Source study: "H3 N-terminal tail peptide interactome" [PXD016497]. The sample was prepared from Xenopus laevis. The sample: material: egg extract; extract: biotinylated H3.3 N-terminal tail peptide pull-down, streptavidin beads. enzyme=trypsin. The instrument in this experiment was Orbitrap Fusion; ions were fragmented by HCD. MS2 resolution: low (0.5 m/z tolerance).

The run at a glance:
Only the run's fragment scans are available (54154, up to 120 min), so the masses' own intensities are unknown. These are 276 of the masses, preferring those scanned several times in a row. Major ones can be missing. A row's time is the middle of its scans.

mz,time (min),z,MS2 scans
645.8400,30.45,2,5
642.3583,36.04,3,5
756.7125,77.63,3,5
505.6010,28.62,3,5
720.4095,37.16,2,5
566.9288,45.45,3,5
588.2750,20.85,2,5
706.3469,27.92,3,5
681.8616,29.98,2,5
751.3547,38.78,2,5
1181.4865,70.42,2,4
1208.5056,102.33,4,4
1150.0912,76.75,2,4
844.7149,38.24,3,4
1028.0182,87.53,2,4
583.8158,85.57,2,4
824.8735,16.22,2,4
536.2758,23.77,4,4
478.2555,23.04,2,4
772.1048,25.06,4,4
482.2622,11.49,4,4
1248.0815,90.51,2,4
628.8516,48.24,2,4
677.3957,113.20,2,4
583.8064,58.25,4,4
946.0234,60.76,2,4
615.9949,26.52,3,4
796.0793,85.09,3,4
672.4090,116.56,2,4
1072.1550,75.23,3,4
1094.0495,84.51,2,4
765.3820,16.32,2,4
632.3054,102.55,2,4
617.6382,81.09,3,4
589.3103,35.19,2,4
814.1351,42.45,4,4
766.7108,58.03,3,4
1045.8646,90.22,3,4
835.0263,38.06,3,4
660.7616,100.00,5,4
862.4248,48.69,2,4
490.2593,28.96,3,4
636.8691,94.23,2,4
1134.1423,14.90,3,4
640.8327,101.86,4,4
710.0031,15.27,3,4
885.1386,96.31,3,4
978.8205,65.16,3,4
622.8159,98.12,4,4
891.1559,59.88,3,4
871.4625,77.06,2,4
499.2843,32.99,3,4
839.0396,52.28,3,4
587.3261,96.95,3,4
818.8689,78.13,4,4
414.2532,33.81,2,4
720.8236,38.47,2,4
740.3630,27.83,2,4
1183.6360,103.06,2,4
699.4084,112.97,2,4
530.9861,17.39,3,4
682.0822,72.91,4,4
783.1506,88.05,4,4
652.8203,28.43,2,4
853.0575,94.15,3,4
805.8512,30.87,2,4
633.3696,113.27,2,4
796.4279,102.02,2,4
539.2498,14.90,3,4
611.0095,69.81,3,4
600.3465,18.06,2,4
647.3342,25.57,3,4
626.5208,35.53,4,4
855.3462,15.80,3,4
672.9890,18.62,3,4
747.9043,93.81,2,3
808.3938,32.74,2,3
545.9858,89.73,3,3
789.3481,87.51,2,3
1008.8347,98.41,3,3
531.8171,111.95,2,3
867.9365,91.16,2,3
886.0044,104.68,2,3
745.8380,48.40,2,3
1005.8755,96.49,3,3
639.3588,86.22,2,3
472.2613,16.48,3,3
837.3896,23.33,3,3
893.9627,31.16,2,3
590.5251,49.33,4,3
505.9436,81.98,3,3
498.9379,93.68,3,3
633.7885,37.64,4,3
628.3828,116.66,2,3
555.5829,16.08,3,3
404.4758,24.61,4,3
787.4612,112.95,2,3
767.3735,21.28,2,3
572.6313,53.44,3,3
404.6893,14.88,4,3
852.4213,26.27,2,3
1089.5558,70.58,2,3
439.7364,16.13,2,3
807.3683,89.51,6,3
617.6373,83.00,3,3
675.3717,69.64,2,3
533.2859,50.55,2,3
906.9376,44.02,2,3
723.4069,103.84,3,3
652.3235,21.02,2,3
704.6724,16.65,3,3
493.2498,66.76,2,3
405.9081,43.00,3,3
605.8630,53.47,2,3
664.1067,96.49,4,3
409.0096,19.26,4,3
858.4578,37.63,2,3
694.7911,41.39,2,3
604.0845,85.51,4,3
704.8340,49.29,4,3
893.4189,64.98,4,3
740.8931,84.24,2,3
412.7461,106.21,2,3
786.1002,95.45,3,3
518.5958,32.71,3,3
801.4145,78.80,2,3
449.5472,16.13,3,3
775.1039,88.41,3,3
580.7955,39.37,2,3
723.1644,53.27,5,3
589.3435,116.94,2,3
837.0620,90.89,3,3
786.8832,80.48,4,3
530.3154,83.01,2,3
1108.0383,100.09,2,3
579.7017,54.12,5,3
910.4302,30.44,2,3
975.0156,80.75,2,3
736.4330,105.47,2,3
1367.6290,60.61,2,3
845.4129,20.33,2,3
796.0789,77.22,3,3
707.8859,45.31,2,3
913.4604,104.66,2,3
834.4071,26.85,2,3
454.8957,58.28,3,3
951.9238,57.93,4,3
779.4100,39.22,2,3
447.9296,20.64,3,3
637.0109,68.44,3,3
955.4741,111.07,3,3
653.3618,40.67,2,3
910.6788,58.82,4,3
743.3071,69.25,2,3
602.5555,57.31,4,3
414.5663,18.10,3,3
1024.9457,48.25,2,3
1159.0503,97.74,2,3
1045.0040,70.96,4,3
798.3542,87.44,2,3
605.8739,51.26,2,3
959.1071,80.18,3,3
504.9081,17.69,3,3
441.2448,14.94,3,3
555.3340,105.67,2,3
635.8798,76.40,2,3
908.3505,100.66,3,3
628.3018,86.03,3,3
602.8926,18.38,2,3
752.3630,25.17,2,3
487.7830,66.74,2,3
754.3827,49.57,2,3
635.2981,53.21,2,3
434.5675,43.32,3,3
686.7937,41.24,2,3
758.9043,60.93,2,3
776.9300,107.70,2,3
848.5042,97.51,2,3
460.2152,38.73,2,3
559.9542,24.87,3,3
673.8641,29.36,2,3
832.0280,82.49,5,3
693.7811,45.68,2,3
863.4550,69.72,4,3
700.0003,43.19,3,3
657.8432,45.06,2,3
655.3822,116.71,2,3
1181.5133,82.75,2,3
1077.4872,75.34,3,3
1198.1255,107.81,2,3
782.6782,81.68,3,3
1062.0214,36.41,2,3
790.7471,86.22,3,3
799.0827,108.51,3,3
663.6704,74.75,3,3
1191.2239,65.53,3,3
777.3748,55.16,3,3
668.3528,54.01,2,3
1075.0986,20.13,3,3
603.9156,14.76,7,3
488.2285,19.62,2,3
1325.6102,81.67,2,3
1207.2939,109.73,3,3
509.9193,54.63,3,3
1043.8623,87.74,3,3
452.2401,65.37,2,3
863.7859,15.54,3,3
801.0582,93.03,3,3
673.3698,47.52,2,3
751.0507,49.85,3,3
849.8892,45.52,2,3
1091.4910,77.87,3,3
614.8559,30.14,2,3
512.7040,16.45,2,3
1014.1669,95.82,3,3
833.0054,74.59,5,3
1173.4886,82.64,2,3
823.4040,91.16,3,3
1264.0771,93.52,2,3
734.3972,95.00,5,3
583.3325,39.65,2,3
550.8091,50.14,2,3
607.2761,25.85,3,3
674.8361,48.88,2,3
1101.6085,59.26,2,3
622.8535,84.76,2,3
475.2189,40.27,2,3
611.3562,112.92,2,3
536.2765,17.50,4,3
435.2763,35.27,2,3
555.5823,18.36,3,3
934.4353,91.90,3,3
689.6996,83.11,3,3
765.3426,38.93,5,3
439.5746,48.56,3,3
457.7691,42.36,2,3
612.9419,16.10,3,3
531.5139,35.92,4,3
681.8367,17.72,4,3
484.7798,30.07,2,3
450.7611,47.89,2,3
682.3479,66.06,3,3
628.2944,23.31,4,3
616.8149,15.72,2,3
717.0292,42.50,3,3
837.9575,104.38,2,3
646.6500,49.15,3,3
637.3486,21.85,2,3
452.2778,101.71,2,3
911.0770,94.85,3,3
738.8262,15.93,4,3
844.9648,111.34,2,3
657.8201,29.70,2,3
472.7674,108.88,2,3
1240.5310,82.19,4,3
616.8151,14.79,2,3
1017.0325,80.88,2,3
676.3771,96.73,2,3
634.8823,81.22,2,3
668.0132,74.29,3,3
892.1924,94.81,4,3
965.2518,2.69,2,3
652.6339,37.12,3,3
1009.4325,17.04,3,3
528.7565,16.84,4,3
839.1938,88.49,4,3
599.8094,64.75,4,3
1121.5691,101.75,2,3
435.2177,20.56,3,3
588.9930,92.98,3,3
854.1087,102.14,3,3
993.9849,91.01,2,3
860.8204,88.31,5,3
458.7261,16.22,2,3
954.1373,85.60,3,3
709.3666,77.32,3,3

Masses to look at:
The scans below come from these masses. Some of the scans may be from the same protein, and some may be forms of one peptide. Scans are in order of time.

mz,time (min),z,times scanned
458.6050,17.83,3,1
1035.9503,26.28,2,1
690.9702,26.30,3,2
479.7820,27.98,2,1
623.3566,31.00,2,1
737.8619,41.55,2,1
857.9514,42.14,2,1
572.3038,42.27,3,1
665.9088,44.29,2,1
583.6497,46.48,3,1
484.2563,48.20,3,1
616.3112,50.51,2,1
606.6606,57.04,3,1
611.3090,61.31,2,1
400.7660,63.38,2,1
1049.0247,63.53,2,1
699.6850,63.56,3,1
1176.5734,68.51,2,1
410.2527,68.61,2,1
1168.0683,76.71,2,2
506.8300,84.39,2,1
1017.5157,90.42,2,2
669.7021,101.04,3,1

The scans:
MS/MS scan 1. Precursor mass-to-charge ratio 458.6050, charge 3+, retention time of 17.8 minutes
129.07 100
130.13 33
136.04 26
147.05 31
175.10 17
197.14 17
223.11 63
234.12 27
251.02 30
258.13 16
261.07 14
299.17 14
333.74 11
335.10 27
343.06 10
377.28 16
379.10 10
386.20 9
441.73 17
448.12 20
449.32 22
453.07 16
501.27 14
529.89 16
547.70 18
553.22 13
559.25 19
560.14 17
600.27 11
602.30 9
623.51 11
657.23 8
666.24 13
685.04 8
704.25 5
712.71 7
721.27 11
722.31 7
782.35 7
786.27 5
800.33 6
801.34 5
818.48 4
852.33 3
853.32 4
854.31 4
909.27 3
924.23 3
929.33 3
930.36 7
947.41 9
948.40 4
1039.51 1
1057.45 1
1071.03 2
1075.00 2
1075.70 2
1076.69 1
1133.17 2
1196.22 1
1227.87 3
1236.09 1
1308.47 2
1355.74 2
Leading candidate: KGIKEELQLTSK (prob. 0.99)
Fragment annotation:
129.07,y1-H2O
223.11,b6-H2O+++
147.05,y1
234.12,y2
335.10,y3
448.12,y4
559.25,y5-NH3
299.17,b3
623.51,y11++
343.06,b6++
947.41,y8
930.36,y8-NH3
800.33,y7-H2O
818.48,y7
948.40,y8 iso1
1039.51,b9

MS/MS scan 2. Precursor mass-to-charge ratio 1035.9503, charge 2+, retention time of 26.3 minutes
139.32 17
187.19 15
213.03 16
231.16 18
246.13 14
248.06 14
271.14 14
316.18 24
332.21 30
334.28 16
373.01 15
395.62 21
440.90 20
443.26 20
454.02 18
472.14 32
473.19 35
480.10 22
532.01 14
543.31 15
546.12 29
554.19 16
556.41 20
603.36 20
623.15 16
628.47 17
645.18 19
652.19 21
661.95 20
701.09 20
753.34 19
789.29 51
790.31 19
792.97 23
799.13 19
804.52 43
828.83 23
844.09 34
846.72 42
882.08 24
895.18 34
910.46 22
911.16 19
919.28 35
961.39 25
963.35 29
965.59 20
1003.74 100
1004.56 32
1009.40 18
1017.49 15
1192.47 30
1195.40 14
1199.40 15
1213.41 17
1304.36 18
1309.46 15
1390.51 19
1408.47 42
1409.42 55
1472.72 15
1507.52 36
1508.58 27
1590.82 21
Leading candidate: MTTETVSEDDNFGTAHSTK (prob. 0.99)
Fragment annotation:
1409.42,b13-H2O
804.52,y15++
1408.47,y13
1507.52,y14
472.14,y4
1192.47,y11
546.12,b5-H2O
1508.58,y14 iso1
316.18,b3-H2O
701.09,y7
645.18,b6-H2O
1390.51,y13-H2O
1304.36,y12-NH3
334.28,b3
543.31,y5
1195.40,a11
248.06,y2

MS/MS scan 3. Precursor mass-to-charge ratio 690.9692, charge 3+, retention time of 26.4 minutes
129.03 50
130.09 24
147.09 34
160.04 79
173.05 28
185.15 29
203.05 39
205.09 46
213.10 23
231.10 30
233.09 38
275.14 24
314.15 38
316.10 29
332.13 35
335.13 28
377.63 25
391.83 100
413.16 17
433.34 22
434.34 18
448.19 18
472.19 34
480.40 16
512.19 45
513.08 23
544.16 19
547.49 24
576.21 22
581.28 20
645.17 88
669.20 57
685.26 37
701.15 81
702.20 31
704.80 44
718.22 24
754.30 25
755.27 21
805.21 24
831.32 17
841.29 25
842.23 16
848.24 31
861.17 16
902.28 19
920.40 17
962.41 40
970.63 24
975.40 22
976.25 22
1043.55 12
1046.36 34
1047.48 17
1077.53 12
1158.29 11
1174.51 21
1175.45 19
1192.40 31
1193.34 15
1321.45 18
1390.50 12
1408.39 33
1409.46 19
Same neutral mass as scan 2, in a different charge state and at about the same time. The peaks in common include that scan's y4, y7, y11 and y13.
Leading candidate: MTTETVSEDDNFGTAHSTK (prob. 0.99)
Fragment annotation:
645.17,b6-H2O
701.15,y7
129.03,y1-H2O
205.09,a2
704.80,y13++
962.41,y9
233.09,b2
685.26,parent-H2O+++
147.09,y1
472.19,y4
1408.39,y13
702.20,y7 iso1
1192.40,y11
848.24,y8
316.10,b3-H2O
335.13,y3
754.30,y14++
805.21,y15++
970.63,y18++
976.25,b9-H2O
1409.46,y13 iso1
1321.45,y12
920.40,y17++
831.32,y8-NH3
861.17,b8-H2O or y16-NH3++
1193.34,y11 iso1
1077.53,y10

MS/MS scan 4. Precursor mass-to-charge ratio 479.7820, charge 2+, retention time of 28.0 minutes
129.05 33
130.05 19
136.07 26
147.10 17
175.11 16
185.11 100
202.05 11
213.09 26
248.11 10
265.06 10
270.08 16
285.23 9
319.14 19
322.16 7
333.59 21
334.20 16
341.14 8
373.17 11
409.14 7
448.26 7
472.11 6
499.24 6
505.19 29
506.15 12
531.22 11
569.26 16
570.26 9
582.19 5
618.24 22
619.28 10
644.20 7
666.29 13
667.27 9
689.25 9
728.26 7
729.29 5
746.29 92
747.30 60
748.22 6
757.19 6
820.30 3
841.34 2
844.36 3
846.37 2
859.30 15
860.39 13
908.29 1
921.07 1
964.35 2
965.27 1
Leading candidate: VLGAIGEATK (prob. 0.99)
Fragment annotation:
185.11,a2
746.29,y8
129.05,y1-H2O
505.19,y5
213.09,b2
618.24,y6
319.14,y3
147.10,y1
270.08,b3
859.30,y9
506.15,y5 iso1
248.11,y2
619.28,y6 iso1
689.25,y7
341.14,b4
448.26,y4
728.26,y8-H2O
841.34,y9-H2O

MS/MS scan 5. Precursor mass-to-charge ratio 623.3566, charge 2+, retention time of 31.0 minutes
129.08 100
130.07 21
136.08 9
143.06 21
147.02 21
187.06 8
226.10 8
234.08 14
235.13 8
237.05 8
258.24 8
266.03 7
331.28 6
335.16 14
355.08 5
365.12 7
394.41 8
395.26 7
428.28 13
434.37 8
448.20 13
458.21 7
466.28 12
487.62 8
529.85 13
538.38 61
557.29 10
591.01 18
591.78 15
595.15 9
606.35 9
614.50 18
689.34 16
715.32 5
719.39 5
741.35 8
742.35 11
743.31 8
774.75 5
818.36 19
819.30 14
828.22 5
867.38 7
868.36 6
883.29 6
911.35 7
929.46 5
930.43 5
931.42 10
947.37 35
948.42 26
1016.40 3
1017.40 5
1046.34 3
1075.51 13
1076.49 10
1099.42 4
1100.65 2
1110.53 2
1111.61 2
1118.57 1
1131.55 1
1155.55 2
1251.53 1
Relative to scan 1, the neutral mass is about 128.09 Da lighter. Recurring here: that scan's y1, y2, y3, y4, y7 and y8. Shifted by that mass: scan 1's b9 to 911.35 (b8 here).
Leading candidate: GIKEELQLTSK (prob. 0.99)
Fragment annotation:
129.08,y1-H2O
538.38,y9++
947.37,y8
948.42,y8 iso1
147.02,y1
143.06,a2
818.36,y7
614.50,parent-H2O++
689.34,y6
335.16,y3
234.08,y2
448.20,y4
1075.51,y9
428.28,b4
557.29,b5
1076.49,y9 iso1
911.35,b8
929.46,y8-H2O
1099.42,b10

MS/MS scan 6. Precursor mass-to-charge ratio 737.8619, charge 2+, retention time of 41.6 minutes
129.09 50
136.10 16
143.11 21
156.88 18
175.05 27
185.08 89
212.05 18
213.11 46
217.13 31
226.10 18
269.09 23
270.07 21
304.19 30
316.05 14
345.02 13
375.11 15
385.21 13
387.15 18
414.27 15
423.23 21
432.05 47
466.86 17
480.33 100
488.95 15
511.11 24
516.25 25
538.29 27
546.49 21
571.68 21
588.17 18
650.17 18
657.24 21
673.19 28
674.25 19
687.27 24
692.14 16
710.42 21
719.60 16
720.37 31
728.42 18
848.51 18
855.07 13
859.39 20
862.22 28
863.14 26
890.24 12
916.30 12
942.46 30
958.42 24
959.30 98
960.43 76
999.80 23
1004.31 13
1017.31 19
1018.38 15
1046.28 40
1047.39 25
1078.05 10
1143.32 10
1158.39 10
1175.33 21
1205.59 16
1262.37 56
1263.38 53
Leading candidate: VISESPPDQFEAR (prob. 0.99)
Fragment annotation:
480.33,y8++
959.30,y8
185.08,a2
960.43,y8 iso1
1262.37,y11
1263.38,y11 iso1
432.05,y7++
213.11,b2
1046.28,y9
862.22,y7
175.05,y1
1047.39,y9 iso1
516.25,b5
1175.33,y10
710.42,b7
156.88,y1-H2O
588.17,y10++
650.17,y5
692.14,b7-H2O
375.11,y3
1158.39,y10-NH3

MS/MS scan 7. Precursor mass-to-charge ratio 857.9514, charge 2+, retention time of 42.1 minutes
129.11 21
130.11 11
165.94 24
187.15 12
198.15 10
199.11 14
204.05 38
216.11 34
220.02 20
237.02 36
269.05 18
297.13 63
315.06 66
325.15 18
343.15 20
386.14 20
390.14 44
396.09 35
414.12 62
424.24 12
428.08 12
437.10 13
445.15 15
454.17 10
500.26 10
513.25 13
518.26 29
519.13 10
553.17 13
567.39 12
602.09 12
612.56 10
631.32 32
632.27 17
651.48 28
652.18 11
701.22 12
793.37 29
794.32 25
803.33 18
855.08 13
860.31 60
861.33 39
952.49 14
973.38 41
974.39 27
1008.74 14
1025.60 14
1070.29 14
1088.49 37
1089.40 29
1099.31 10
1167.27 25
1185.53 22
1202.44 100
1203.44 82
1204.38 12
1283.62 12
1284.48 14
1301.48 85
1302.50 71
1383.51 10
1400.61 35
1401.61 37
Leading candidate: GASVVVNDLGGDIKGEGK (prob. 0.99)
Fragment annotation:
1202.44,y12
1301.48,y13
1203.44,y12 iso1
1302.50,y13 iso1
315.06,b4
297.13,b4-H2O
414.12,b5
860.31,y9
390.14,y4
973.38,y10
861.33,y9 iso1
204.05,y2
1401.61,y14 iso1
1088.49,y11
396.09,b5-H2O
1400.61,y14
216.11,b3
631.32,y6
1089.40,y11 iso1
518.26,y5
651.48,y13++
974.39,y10 iso1
129.11,b2
386.14,a5
803.33,y8
632.27,y6 iso1
513.25,b6
701.22,y14++
500.26,y5-H2O
519.13,y5 iso1

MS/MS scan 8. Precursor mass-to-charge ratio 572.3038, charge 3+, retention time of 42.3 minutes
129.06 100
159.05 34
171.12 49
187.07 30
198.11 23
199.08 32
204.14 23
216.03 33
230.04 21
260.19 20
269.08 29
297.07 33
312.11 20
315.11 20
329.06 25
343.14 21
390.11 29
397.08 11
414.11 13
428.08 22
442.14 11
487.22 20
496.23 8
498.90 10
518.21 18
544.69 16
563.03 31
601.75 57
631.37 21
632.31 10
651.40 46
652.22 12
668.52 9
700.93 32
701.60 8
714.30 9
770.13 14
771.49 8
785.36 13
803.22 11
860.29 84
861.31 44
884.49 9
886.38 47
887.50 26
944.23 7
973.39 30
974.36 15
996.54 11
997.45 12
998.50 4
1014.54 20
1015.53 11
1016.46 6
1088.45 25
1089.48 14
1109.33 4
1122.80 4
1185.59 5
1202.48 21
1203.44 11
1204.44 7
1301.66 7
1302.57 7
Same neutral mass as scan 7, at another charge and at about the same time. Shared peaks include that scan's y8, y9, y10, y11, y12, y13, y13++ and y14++.
Leading candidate: GASVVVNDLGGDIKGEGK (prob. 0.99)
Fragment annotation:
129.06,b2 or y1-H2O
860.29,y9
601.75,y12++
651.40,y13++
861.31,y9 iso1
216.03,b3
297.07,b4-H2O
700.93,y14++
973.39,y10
187.07,y2-NH3
390.11,y4
1088.45,y11
204.14,y2
198.11,b3-H2O
428.08,b9++
1202.48,y12
631.37,y6
487.22,y10++
315.11,b4
518.21,y5
544.69,y11++
974.36,y10 iso1
1089.48,y11 iso1
414.11,b5
803.22,y8
1203.44,y12 iso1
632.31,y6 iso1
714.30,a8
1301.66,y13
1185.59,y12-NH3

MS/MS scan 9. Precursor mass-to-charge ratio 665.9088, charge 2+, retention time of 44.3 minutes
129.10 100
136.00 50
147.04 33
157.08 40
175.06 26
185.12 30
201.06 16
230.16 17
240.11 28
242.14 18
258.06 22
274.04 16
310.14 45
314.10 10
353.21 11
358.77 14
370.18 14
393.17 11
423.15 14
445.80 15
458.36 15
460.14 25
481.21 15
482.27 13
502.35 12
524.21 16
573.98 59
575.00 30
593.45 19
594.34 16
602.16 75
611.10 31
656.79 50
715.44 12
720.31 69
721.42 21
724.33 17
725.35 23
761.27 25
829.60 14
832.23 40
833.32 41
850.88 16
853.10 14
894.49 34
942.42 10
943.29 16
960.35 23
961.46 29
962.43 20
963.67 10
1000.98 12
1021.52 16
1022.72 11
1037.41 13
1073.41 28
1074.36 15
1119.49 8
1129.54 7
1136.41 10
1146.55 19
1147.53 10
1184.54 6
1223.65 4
Leading candidate: AIGQKLPVTLYK (prob. 0.99)
Fragment annotation:
129.10,y1-H2O
720.31,y6
573.98,y10++
656.79,parent-H2O++
136.00,immonium Y
310.14,y2
833.32,y7
157.08,a2
147.04,y1
611.10,b6
185.12,b2
961.46,y8
721.42,y6 iso1
962.43,y8 iso1
1146.55,y10
242.14,b3
1021.52,b10
524.21,y4
481.21,b5-NH3 or y8++
370.18,b4
423.15,y3
353.21,b4-NH3
1147.53,y10 iso1
1129.54,y10-NH3
1184.54,b11

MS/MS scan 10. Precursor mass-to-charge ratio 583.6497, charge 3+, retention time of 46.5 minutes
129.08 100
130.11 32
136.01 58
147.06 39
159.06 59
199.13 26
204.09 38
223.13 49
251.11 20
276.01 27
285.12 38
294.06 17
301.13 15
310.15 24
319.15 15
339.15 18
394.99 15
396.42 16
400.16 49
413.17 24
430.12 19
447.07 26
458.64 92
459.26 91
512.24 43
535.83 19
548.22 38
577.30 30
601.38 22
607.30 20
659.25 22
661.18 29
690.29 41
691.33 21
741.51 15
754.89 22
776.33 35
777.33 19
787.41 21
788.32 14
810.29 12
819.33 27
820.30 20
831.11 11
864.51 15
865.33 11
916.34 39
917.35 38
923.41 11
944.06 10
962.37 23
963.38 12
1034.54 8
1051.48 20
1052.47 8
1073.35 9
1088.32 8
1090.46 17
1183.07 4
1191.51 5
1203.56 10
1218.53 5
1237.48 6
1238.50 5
Leading candidate: KVNAVFQWDITKDGK (prob. 0.99)
Fragment annotation:
129.08,y1-H2O
159.06,immonium W
512.24,b5
147.06,y1
548.22,y5
204.09,y2
776.33,y7
661.18,y6
447.07,y4
413.17,b4
962.37,y8
601.38,b10++
659.25,b6
787.41,b7
777.33,y7 iso1
535.83,b9-H2O++
430.12,y4-NH3
1090.46,y9
301.13,y3-H2O
319.15,y3
788.32,b7 iso1
963.38,y8 iso1
1237.48,y10
1238.50,y10 iso1

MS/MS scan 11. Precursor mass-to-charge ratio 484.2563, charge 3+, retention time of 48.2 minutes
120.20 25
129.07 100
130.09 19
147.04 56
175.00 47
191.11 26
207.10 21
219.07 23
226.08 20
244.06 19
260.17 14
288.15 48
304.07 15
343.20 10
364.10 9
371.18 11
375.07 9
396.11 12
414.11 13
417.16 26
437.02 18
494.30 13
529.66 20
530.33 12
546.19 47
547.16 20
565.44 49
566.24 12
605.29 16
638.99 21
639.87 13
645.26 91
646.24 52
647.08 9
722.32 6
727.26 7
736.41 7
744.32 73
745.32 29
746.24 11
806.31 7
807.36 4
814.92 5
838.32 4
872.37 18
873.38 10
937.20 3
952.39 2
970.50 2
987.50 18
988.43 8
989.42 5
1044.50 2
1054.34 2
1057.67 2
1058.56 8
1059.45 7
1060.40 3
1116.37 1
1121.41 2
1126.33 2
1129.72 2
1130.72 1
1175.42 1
Leading candidate: SSFAADKVVEEIR (prob. 0.99)
Fragment annotation:
645.26,y5
744.32,y6
147.04,a2
565.44,y10++
288.15,y2
175.00,y1 or b2
546.19,y4
745.32,y6 iso1
417.16,y3
638.99,y11++ or b12++
529.66,y9++
547.16,y4 iso1
872.37,y7
987.50,y8
437.02,y7++
304.07,b3-H2O
494.30,y8++
873.38,y7 iso1
364.10,y6-NH3++ or y6-H2O++
375.07,b4-H2O
1058.56,y9
988.43,y8 iso1
727.26,y6-NH3
806.31,b8
807.36,b8 iso1
1129.72,y10
1130.72,y10 iso1

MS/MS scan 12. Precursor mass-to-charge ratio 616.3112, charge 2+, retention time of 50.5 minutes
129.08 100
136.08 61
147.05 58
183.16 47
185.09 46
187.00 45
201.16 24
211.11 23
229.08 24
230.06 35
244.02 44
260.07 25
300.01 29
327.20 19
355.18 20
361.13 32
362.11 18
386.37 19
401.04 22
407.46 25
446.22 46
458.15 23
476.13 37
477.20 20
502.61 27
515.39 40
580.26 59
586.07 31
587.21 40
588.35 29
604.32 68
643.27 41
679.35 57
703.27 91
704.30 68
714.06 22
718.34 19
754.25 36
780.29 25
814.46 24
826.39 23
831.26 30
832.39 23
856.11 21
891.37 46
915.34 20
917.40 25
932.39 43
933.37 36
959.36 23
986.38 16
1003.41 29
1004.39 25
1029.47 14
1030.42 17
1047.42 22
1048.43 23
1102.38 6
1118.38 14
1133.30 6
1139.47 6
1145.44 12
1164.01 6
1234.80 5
Leading candidate: (ac)-AADTQVQDTLK (prob. 0.99)
Fragment annotation:
129.08,y1-H2O
703.27,y6
604.32,y5
147.05,y1
185.09,b2
932.39,y8
476.13,y4
361.13,y3
831.26,y7
300.01,b3
260.07,y2
458.15,y4-H2O
1047.42,y9
401.04,b4
915.34,y8-NH3
1030.42,y9-NH3
1118.38,y10
1029.47,y9-H2O

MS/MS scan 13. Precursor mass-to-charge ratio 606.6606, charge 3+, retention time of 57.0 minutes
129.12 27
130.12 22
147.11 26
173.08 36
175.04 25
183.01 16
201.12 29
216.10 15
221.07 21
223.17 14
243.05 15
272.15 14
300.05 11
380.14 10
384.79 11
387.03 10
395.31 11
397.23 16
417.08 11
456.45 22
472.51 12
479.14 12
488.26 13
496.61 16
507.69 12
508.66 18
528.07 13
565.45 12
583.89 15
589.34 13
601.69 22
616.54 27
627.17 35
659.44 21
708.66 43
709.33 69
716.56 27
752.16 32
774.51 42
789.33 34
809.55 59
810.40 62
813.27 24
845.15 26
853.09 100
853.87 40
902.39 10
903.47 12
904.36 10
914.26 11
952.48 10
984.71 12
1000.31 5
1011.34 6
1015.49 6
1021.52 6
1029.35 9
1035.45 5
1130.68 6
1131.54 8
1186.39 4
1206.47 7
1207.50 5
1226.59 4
Leading candidate: ISDADWDIIHRVHLK (prob. 0.99)
Fragment annotation:
853.09,y14++
809.55,y13++
173.08,a2
789.33,y6
752.16,y12++
201.12,b2
716.56,y11++
129.12,y1-H2O
147.11,y1
508.66,y8++
397.23,y3
183.01,b2-H2O
583.89,b10++
395.31,y6++
902.39,y7
380.14,y3-NH3
387.03,b4
1029.35,b9
1011.34,b9-H2O
1130.68,y9
1015.49,y8

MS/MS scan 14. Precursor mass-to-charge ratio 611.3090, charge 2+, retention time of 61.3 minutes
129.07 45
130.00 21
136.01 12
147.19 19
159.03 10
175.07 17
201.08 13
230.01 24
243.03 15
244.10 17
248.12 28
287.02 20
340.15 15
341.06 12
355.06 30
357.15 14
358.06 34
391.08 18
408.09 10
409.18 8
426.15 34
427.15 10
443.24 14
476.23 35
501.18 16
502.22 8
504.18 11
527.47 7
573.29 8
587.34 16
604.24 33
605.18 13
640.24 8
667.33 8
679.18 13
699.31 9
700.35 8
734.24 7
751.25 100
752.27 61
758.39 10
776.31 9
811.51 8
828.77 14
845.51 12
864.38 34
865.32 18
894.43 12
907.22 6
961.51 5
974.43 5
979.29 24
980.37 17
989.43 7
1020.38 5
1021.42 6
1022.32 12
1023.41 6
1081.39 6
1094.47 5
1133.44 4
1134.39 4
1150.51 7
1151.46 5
Leading candidate: AGNDLFQDITK (prob. 0.99)
Fragment annotation:
751.25,y6
752.27,y6 iso1
129.07,b2 or y1-H2O
476.23,y4
358.06,b4
864.38,y7
604.24,y5
248.12,y2
147.19,y1
865.32,y7 iso1
340.15,b4-H2O
243.03,b3
605.18,y5 iso1
1150.51,y10
734.24,y6-NH3
961.51,y8-H2O
974.43,b9
1151.46,y10 iso1
1133.44,y10-NH3

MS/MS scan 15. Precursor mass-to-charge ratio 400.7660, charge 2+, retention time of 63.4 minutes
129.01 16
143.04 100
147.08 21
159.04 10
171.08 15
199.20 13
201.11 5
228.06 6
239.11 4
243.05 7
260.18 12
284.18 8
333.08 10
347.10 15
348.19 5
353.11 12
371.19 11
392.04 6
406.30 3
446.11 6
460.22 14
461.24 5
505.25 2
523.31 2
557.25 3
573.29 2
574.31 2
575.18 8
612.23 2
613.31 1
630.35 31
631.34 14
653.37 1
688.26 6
Leading candidate: GLGILSLK (prob. 0.90)
Fragment annotation:
143.04,a2
630.35,y6
147.08,y1
129.01,y1-H2O
347.10,y3
171.08,b2
460.22,y4
631.34,y6 iso1
260.18,y2
243.05,y2-NH3
228.06,b3
461.24,y4 iso1
573.29,y5
523.31,b6-H2O

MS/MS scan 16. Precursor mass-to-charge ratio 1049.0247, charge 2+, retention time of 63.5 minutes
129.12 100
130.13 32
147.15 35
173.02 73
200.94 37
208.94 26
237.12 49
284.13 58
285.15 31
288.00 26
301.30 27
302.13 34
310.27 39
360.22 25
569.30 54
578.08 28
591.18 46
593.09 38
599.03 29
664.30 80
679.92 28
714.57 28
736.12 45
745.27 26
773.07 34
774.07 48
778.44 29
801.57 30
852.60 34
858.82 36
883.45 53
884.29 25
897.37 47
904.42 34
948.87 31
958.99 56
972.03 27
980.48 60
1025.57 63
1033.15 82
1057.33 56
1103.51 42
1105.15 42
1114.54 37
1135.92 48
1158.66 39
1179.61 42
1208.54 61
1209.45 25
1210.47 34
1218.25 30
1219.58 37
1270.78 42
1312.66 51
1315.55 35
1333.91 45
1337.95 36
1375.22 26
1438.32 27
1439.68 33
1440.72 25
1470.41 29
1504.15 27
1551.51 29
Leading candidate: SLTVEEDDPEVFKQAVYK (prob. 0.99)
Fragment annotation:
173.02,a2
1208.54,y10
883.45,y7
774.07,b7
736.12,y6
200.94,b2
147.15,y1
302.13,b3
948.87,y16++
1438.32,y12
745.27,b13++
1209.45,y10 iso1
884.29,y7 iso1

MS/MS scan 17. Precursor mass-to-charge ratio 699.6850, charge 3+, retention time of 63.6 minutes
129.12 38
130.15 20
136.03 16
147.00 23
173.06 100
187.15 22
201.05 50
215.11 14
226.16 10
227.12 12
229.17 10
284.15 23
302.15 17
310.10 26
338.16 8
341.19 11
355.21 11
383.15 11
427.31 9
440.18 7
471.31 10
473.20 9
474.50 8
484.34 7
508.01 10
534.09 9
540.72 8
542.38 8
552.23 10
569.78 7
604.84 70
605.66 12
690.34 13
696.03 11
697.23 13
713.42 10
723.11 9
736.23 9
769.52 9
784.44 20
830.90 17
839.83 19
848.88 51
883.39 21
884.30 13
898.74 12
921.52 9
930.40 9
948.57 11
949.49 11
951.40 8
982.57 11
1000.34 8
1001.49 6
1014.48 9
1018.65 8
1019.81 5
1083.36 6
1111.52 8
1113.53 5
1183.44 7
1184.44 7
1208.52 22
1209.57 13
Same neutral mass as scan 16, in a different charge state and at about the same time. Recurring here: scan 16's b2, b3, y1, y7 and y10.
Leading candidate: SLTVEEDDPEVFKQAVYK (prob. 0.99)
Fragment annotation:
173.06,a2
604.84,y10++
848.88,y14++
201.05,b2
129.12,y1-H2O
310.10,y2
147.00,y1
284.15,b3-H2O
1208.52,y10
883.39,y7
784.44,y13++
839.83,y14-H2O++
302.15,b3
136.03,immonium Y
884.30,y7 iso1
1209.57,y10 iso1
898.74,y15++
383.15,b4-H2O
982.57,y8
736.23,y6 or b13-H2O++
1111.52,y9

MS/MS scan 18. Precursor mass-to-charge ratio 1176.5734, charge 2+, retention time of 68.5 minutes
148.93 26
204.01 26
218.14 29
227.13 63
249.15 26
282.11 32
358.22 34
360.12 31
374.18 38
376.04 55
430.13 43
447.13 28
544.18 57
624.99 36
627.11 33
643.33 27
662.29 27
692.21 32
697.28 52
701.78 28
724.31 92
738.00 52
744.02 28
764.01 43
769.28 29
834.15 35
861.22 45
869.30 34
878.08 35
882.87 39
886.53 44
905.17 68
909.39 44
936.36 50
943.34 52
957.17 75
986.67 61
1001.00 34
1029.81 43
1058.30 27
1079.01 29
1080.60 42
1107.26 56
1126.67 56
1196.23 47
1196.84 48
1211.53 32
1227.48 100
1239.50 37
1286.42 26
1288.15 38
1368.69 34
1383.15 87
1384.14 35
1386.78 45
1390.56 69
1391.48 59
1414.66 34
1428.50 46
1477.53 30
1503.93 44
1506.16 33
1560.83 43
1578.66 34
Leading candidate: IIM(ox)TSSAAGIYGNFGQANYSAAK as its M+1 isotope (prob. 0.90)
Fragment annotation:
1227.48,y12
724.31,y7
1390.56,y13
227.13,b2
1391.48,y13 iso1
544.18,b5-H2O
376.04,y4
909.39,y9
1560.83,y15
374.18,b3
218.14,y2
447.13,a4

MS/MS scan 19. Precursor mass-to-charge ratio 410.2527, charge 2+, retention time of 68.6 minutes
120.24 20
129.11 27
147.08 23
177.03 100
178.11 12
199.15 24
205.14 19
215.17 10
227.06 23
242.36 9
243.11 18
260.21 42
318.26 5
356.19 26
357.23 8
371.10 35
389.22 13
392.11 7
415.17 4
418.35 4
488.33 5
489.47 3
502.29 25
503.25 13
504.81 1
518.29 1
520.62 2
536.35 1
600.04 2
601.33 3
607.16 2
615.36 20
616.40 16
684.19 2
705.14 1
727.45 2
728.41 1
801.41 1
Leading candidate: GFLIELK (prob. 0.85)
Fragment annotation:
177.03,a2
260.21,y2
129.11,y1-H2O
502.29,y4
147.08,y1
120.24,immonium F
615.36,y5
205.14,b2
243.11,y2-NH3
389.22,y3
318.26,b3

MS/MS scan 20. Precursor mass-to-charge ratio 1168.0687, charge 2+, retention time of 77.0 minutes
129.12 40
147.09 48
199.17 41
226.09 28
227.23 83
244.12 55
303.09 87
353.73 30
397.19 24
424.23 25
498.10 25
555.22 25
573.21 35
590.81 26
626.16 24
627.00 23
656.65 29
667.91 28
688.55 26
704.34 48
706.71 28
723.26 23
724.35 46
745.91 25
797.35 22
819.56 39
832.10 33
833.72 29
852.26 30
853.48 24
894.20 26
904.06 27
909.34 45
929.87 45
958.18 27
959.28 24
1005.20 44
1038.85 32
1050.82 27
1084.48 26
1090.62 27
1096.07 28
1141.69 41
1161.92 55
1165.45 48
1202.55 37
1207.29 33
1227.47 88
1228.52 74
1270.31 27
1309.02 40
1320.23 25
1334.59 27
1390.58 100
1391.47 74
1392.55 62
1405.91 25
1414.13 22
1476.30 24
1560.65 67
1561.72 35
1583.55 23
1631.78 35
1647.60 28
Leading candidate: IIMTSSAAGIYGNFGQANYSAAK (prob. 0.99)
Fragment annotation:
1390.58,y13
1227.47,y12
227.23,b2
1228.52,y12 iso1
1391.47,y13 iso1
1560.65,y15
1165.45,b12
704.34,b7
147.09,y1
724.35,y7
909.34,y9
199.17,a2
129.12,y1-H2O
1631.78,y16
1561.72,y15 iso1
852.26,y8 or y17++
1090.62,b11-H2O

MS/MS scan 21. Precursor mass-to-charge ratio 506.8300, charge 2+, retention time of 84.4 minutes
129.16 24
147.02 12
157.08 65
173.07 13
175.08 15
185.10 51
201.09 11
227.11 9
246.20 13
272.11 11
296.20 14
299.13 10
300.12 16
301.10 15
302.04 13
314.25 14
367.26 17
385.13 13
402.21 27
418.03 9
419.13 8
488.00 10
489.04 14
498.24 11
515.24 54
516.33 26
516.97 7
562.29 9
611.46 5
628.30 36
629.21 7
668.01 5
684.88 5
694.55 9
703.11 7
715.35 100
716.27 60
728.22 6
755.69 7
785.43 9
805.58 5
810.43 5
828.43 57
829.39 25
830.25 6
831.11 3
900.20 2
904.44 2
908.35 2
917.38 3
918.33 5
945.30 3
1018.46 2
Leading candidate: ALISILLNR (prob. 0.99)
Fragment annotation:
715.35,y6
157.08,a2
716.27,y6 iso1
828.43,y7
515.24,y4
185.10,b2
628.30,y5
402.21,y3
829.39,y7 iso1
175.08,y1
385.13,b4
272.11,y2-NH3
629.21,y5 iso1
611.46,b6

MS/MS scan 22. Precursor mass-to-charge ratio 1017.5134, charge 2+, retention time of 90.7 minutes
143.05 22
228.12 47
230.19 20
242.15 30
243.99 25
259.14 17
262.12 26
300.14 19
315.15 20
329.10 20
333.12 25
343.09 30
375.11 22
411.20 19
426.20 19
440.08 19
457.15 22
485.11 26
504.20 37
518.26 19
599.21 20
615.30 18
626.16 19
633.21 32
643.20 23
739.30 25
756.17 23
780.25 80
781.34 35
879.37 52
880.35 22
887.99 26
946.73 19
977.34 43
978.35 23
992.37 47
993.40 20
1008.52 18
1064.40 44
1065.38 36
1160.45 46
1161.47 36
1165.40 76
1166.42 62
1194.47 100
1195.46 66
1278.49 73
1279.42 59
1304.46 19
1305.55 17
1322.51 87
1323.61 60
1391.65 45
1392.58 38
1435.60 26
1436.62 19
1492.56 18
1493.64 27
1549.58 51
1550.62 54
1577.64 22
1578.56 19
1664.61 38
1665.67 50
Leading candidate: AAVQDGGLQSDLVFEEISR (prob. 0.99)
Fragment annotation:
1194.47,y10
1322.51,y11
780.25,y6
1195.46,y10 iso1
1323.61,y11 iso1
1550.62,y14 iso1
879.37,y7
1549.58,y14
992.37,y8
1664.61,y15
504.20,y4
781.34,y6 iso1
633.21,y5
242.15,b3
1435.60,y12
262.12,y2
887.99,y16-H2O++
485.11,b5
243.99,y2-H2O
375.11,y3
143.05,b2
457.15,a5
880.35,y7 iso1
993.40,y8 iso1
599.21,b7
1304.46,y11-H2O
1436.62,y12 iso1
1492.56,y13
1008.52,parent-H2O++

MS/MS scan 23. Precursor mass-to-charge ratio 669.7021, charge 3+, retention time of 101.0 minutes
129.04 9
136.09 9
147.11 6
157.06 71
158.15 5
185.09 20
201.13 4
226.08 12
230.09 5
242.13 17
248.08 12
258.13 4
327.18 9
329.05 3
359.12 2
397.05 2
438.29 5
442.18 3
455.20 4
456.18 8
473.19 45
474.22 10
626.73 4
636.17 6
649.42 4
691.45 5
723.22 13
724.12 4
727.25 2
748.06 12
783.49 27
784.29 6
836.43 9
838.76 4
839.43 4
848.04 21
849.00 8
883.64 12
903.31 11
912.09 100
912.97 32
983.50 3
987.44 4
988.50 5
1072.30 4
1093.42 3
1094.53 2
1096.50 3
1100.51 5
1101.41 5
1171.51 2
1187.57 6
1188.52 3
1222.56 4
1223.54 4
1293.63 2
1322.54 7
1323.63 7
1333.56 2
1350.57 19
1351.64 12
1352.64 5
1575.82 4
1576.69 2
Leading candidate: ALGAEALERLFLSYPQTK (prob. 0.80) or AIGAEALERLFLSYPQTK (prob. 0.15)
I/L variants: identical fragment masses.
Fragment annotation under the best match:
912.09,y16++
157.06,a2
473.19,y4
783.49,y13++
848.04,y14++
185.09,b2
242.13,b3
723.22,y6
248.08,y2
748.06,y12++
883.64,y15++
903.31,y16-H2O++ or y16-NH3++
474.22,y4 iso1
136.09,immonium Y
129.04,y1-H2O
836.43,y7
147.11,y1
636.17,y5
691.45,y11++
230.09,y2-H2O
455.20,y4-H2O
724.12,y6 iso1
626.73,y10++
983.50,y8
1096.50,y9
442.18,b5
1171.51,b11
359.12,y3-NH3

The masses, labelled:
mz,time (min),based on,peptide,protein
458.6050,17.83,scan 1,KGIKEELQLTSK,gcn1.S
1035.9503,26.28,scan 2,MTTETVSEDDNFGTAHSTK,gcn1.S
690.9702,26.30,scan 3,MTTETVSEDDNFGTAHSTK,gcn1.S
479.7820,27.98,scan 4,VLGAIGEATK,Globin domain-containing protein (A0A974BZX8)
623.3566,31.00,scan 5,GIKEELQLTSK,gcn1.S
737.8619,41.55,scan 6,VISESPPDQFEAR,gcn1.S
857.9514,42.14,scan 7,GASVVVNDLGGDIKGEGK,hsd17b4.L
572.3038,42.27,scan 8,GASVVVNDLGGDIKGEGK,hsd17b4.L
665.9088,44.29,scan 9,AIGQKLPVTLYK,hsd17b4.L
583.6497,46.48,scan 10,KVNAVFQWDITKDGK,hsd17b4.L
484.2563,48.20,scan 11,SSFAADKVVEEIR,hsd17b4.L
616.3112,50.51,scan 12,(ac)-AADTQVQDTLK,gcn1.S
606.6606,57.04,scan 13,ISDADWDIIHRVHLK,hsd17b4.L
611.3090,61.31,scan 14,AGNDLFQDITK,gcn1.S
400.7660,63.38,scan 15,GLGILSLK,gcn1.S
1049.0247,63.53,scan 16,SLTVEEDDPEVFKQAVYK,DnaJ homolog subfamily C member 8 (A0A974DHF0)
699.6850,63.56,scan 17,SLTVEEDDPEVFKQAVYK,DnaJ homolog subfamily C member 8 (A0A974DHF0)
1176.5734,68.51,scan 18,IIM(ox)TSSAAGIYGNFGQANYSAAK as its M+1 isotope,hsd17b4.L
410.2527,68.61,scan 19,GFLIELK,gcn1.S
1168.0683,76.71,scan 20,IIMTSSAAGIYGNFGQANYSAAK,hsd17b4.L
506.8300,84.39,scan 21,ALISILLNR,gcn1.S
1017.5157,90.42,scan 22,AAVQDGGLQSDLVFEEISR,hsd17b4.L
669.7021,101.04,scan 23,ALGAEALERLFLSYPQTK (I or L uncertain),Globin domain-containing protein (A0A974BZX8) (or a close relative)

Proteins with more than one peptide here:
- Scans 1, 2, 3, 5, 6, 12, 14, 15, 19 and 21: 9 peptides of EIF-2-alpha kinase activator GCN1-like (gcn1.S, A0A8J0UA78). These scans cover residues 2-12, 568-576, 603-609, 818-829, 1219-1231, 1404-1411, 1850-1868 and 2621-2631 of its 2668 residues.
- Scans 4 and 23: 2 peptides of Globin domain-containing protein (XELAEV_18045095mg, A0A974BZX8). These scans cover residues 24-41 and 60-69 of its 139 residues. 1 of the peptides could also come from a close relative.
- Scans 7, 8, 9, 10, 11, 13, 18, 20 and 22: 7 peptides of Peroxisomal multifunctional enzyme type 2 (hsd17b4.L, Q6GMC3). These scans cover residues 34-64, 112-126, 147-169, 330-341, 619-637 and 649-663 of its 741 residues.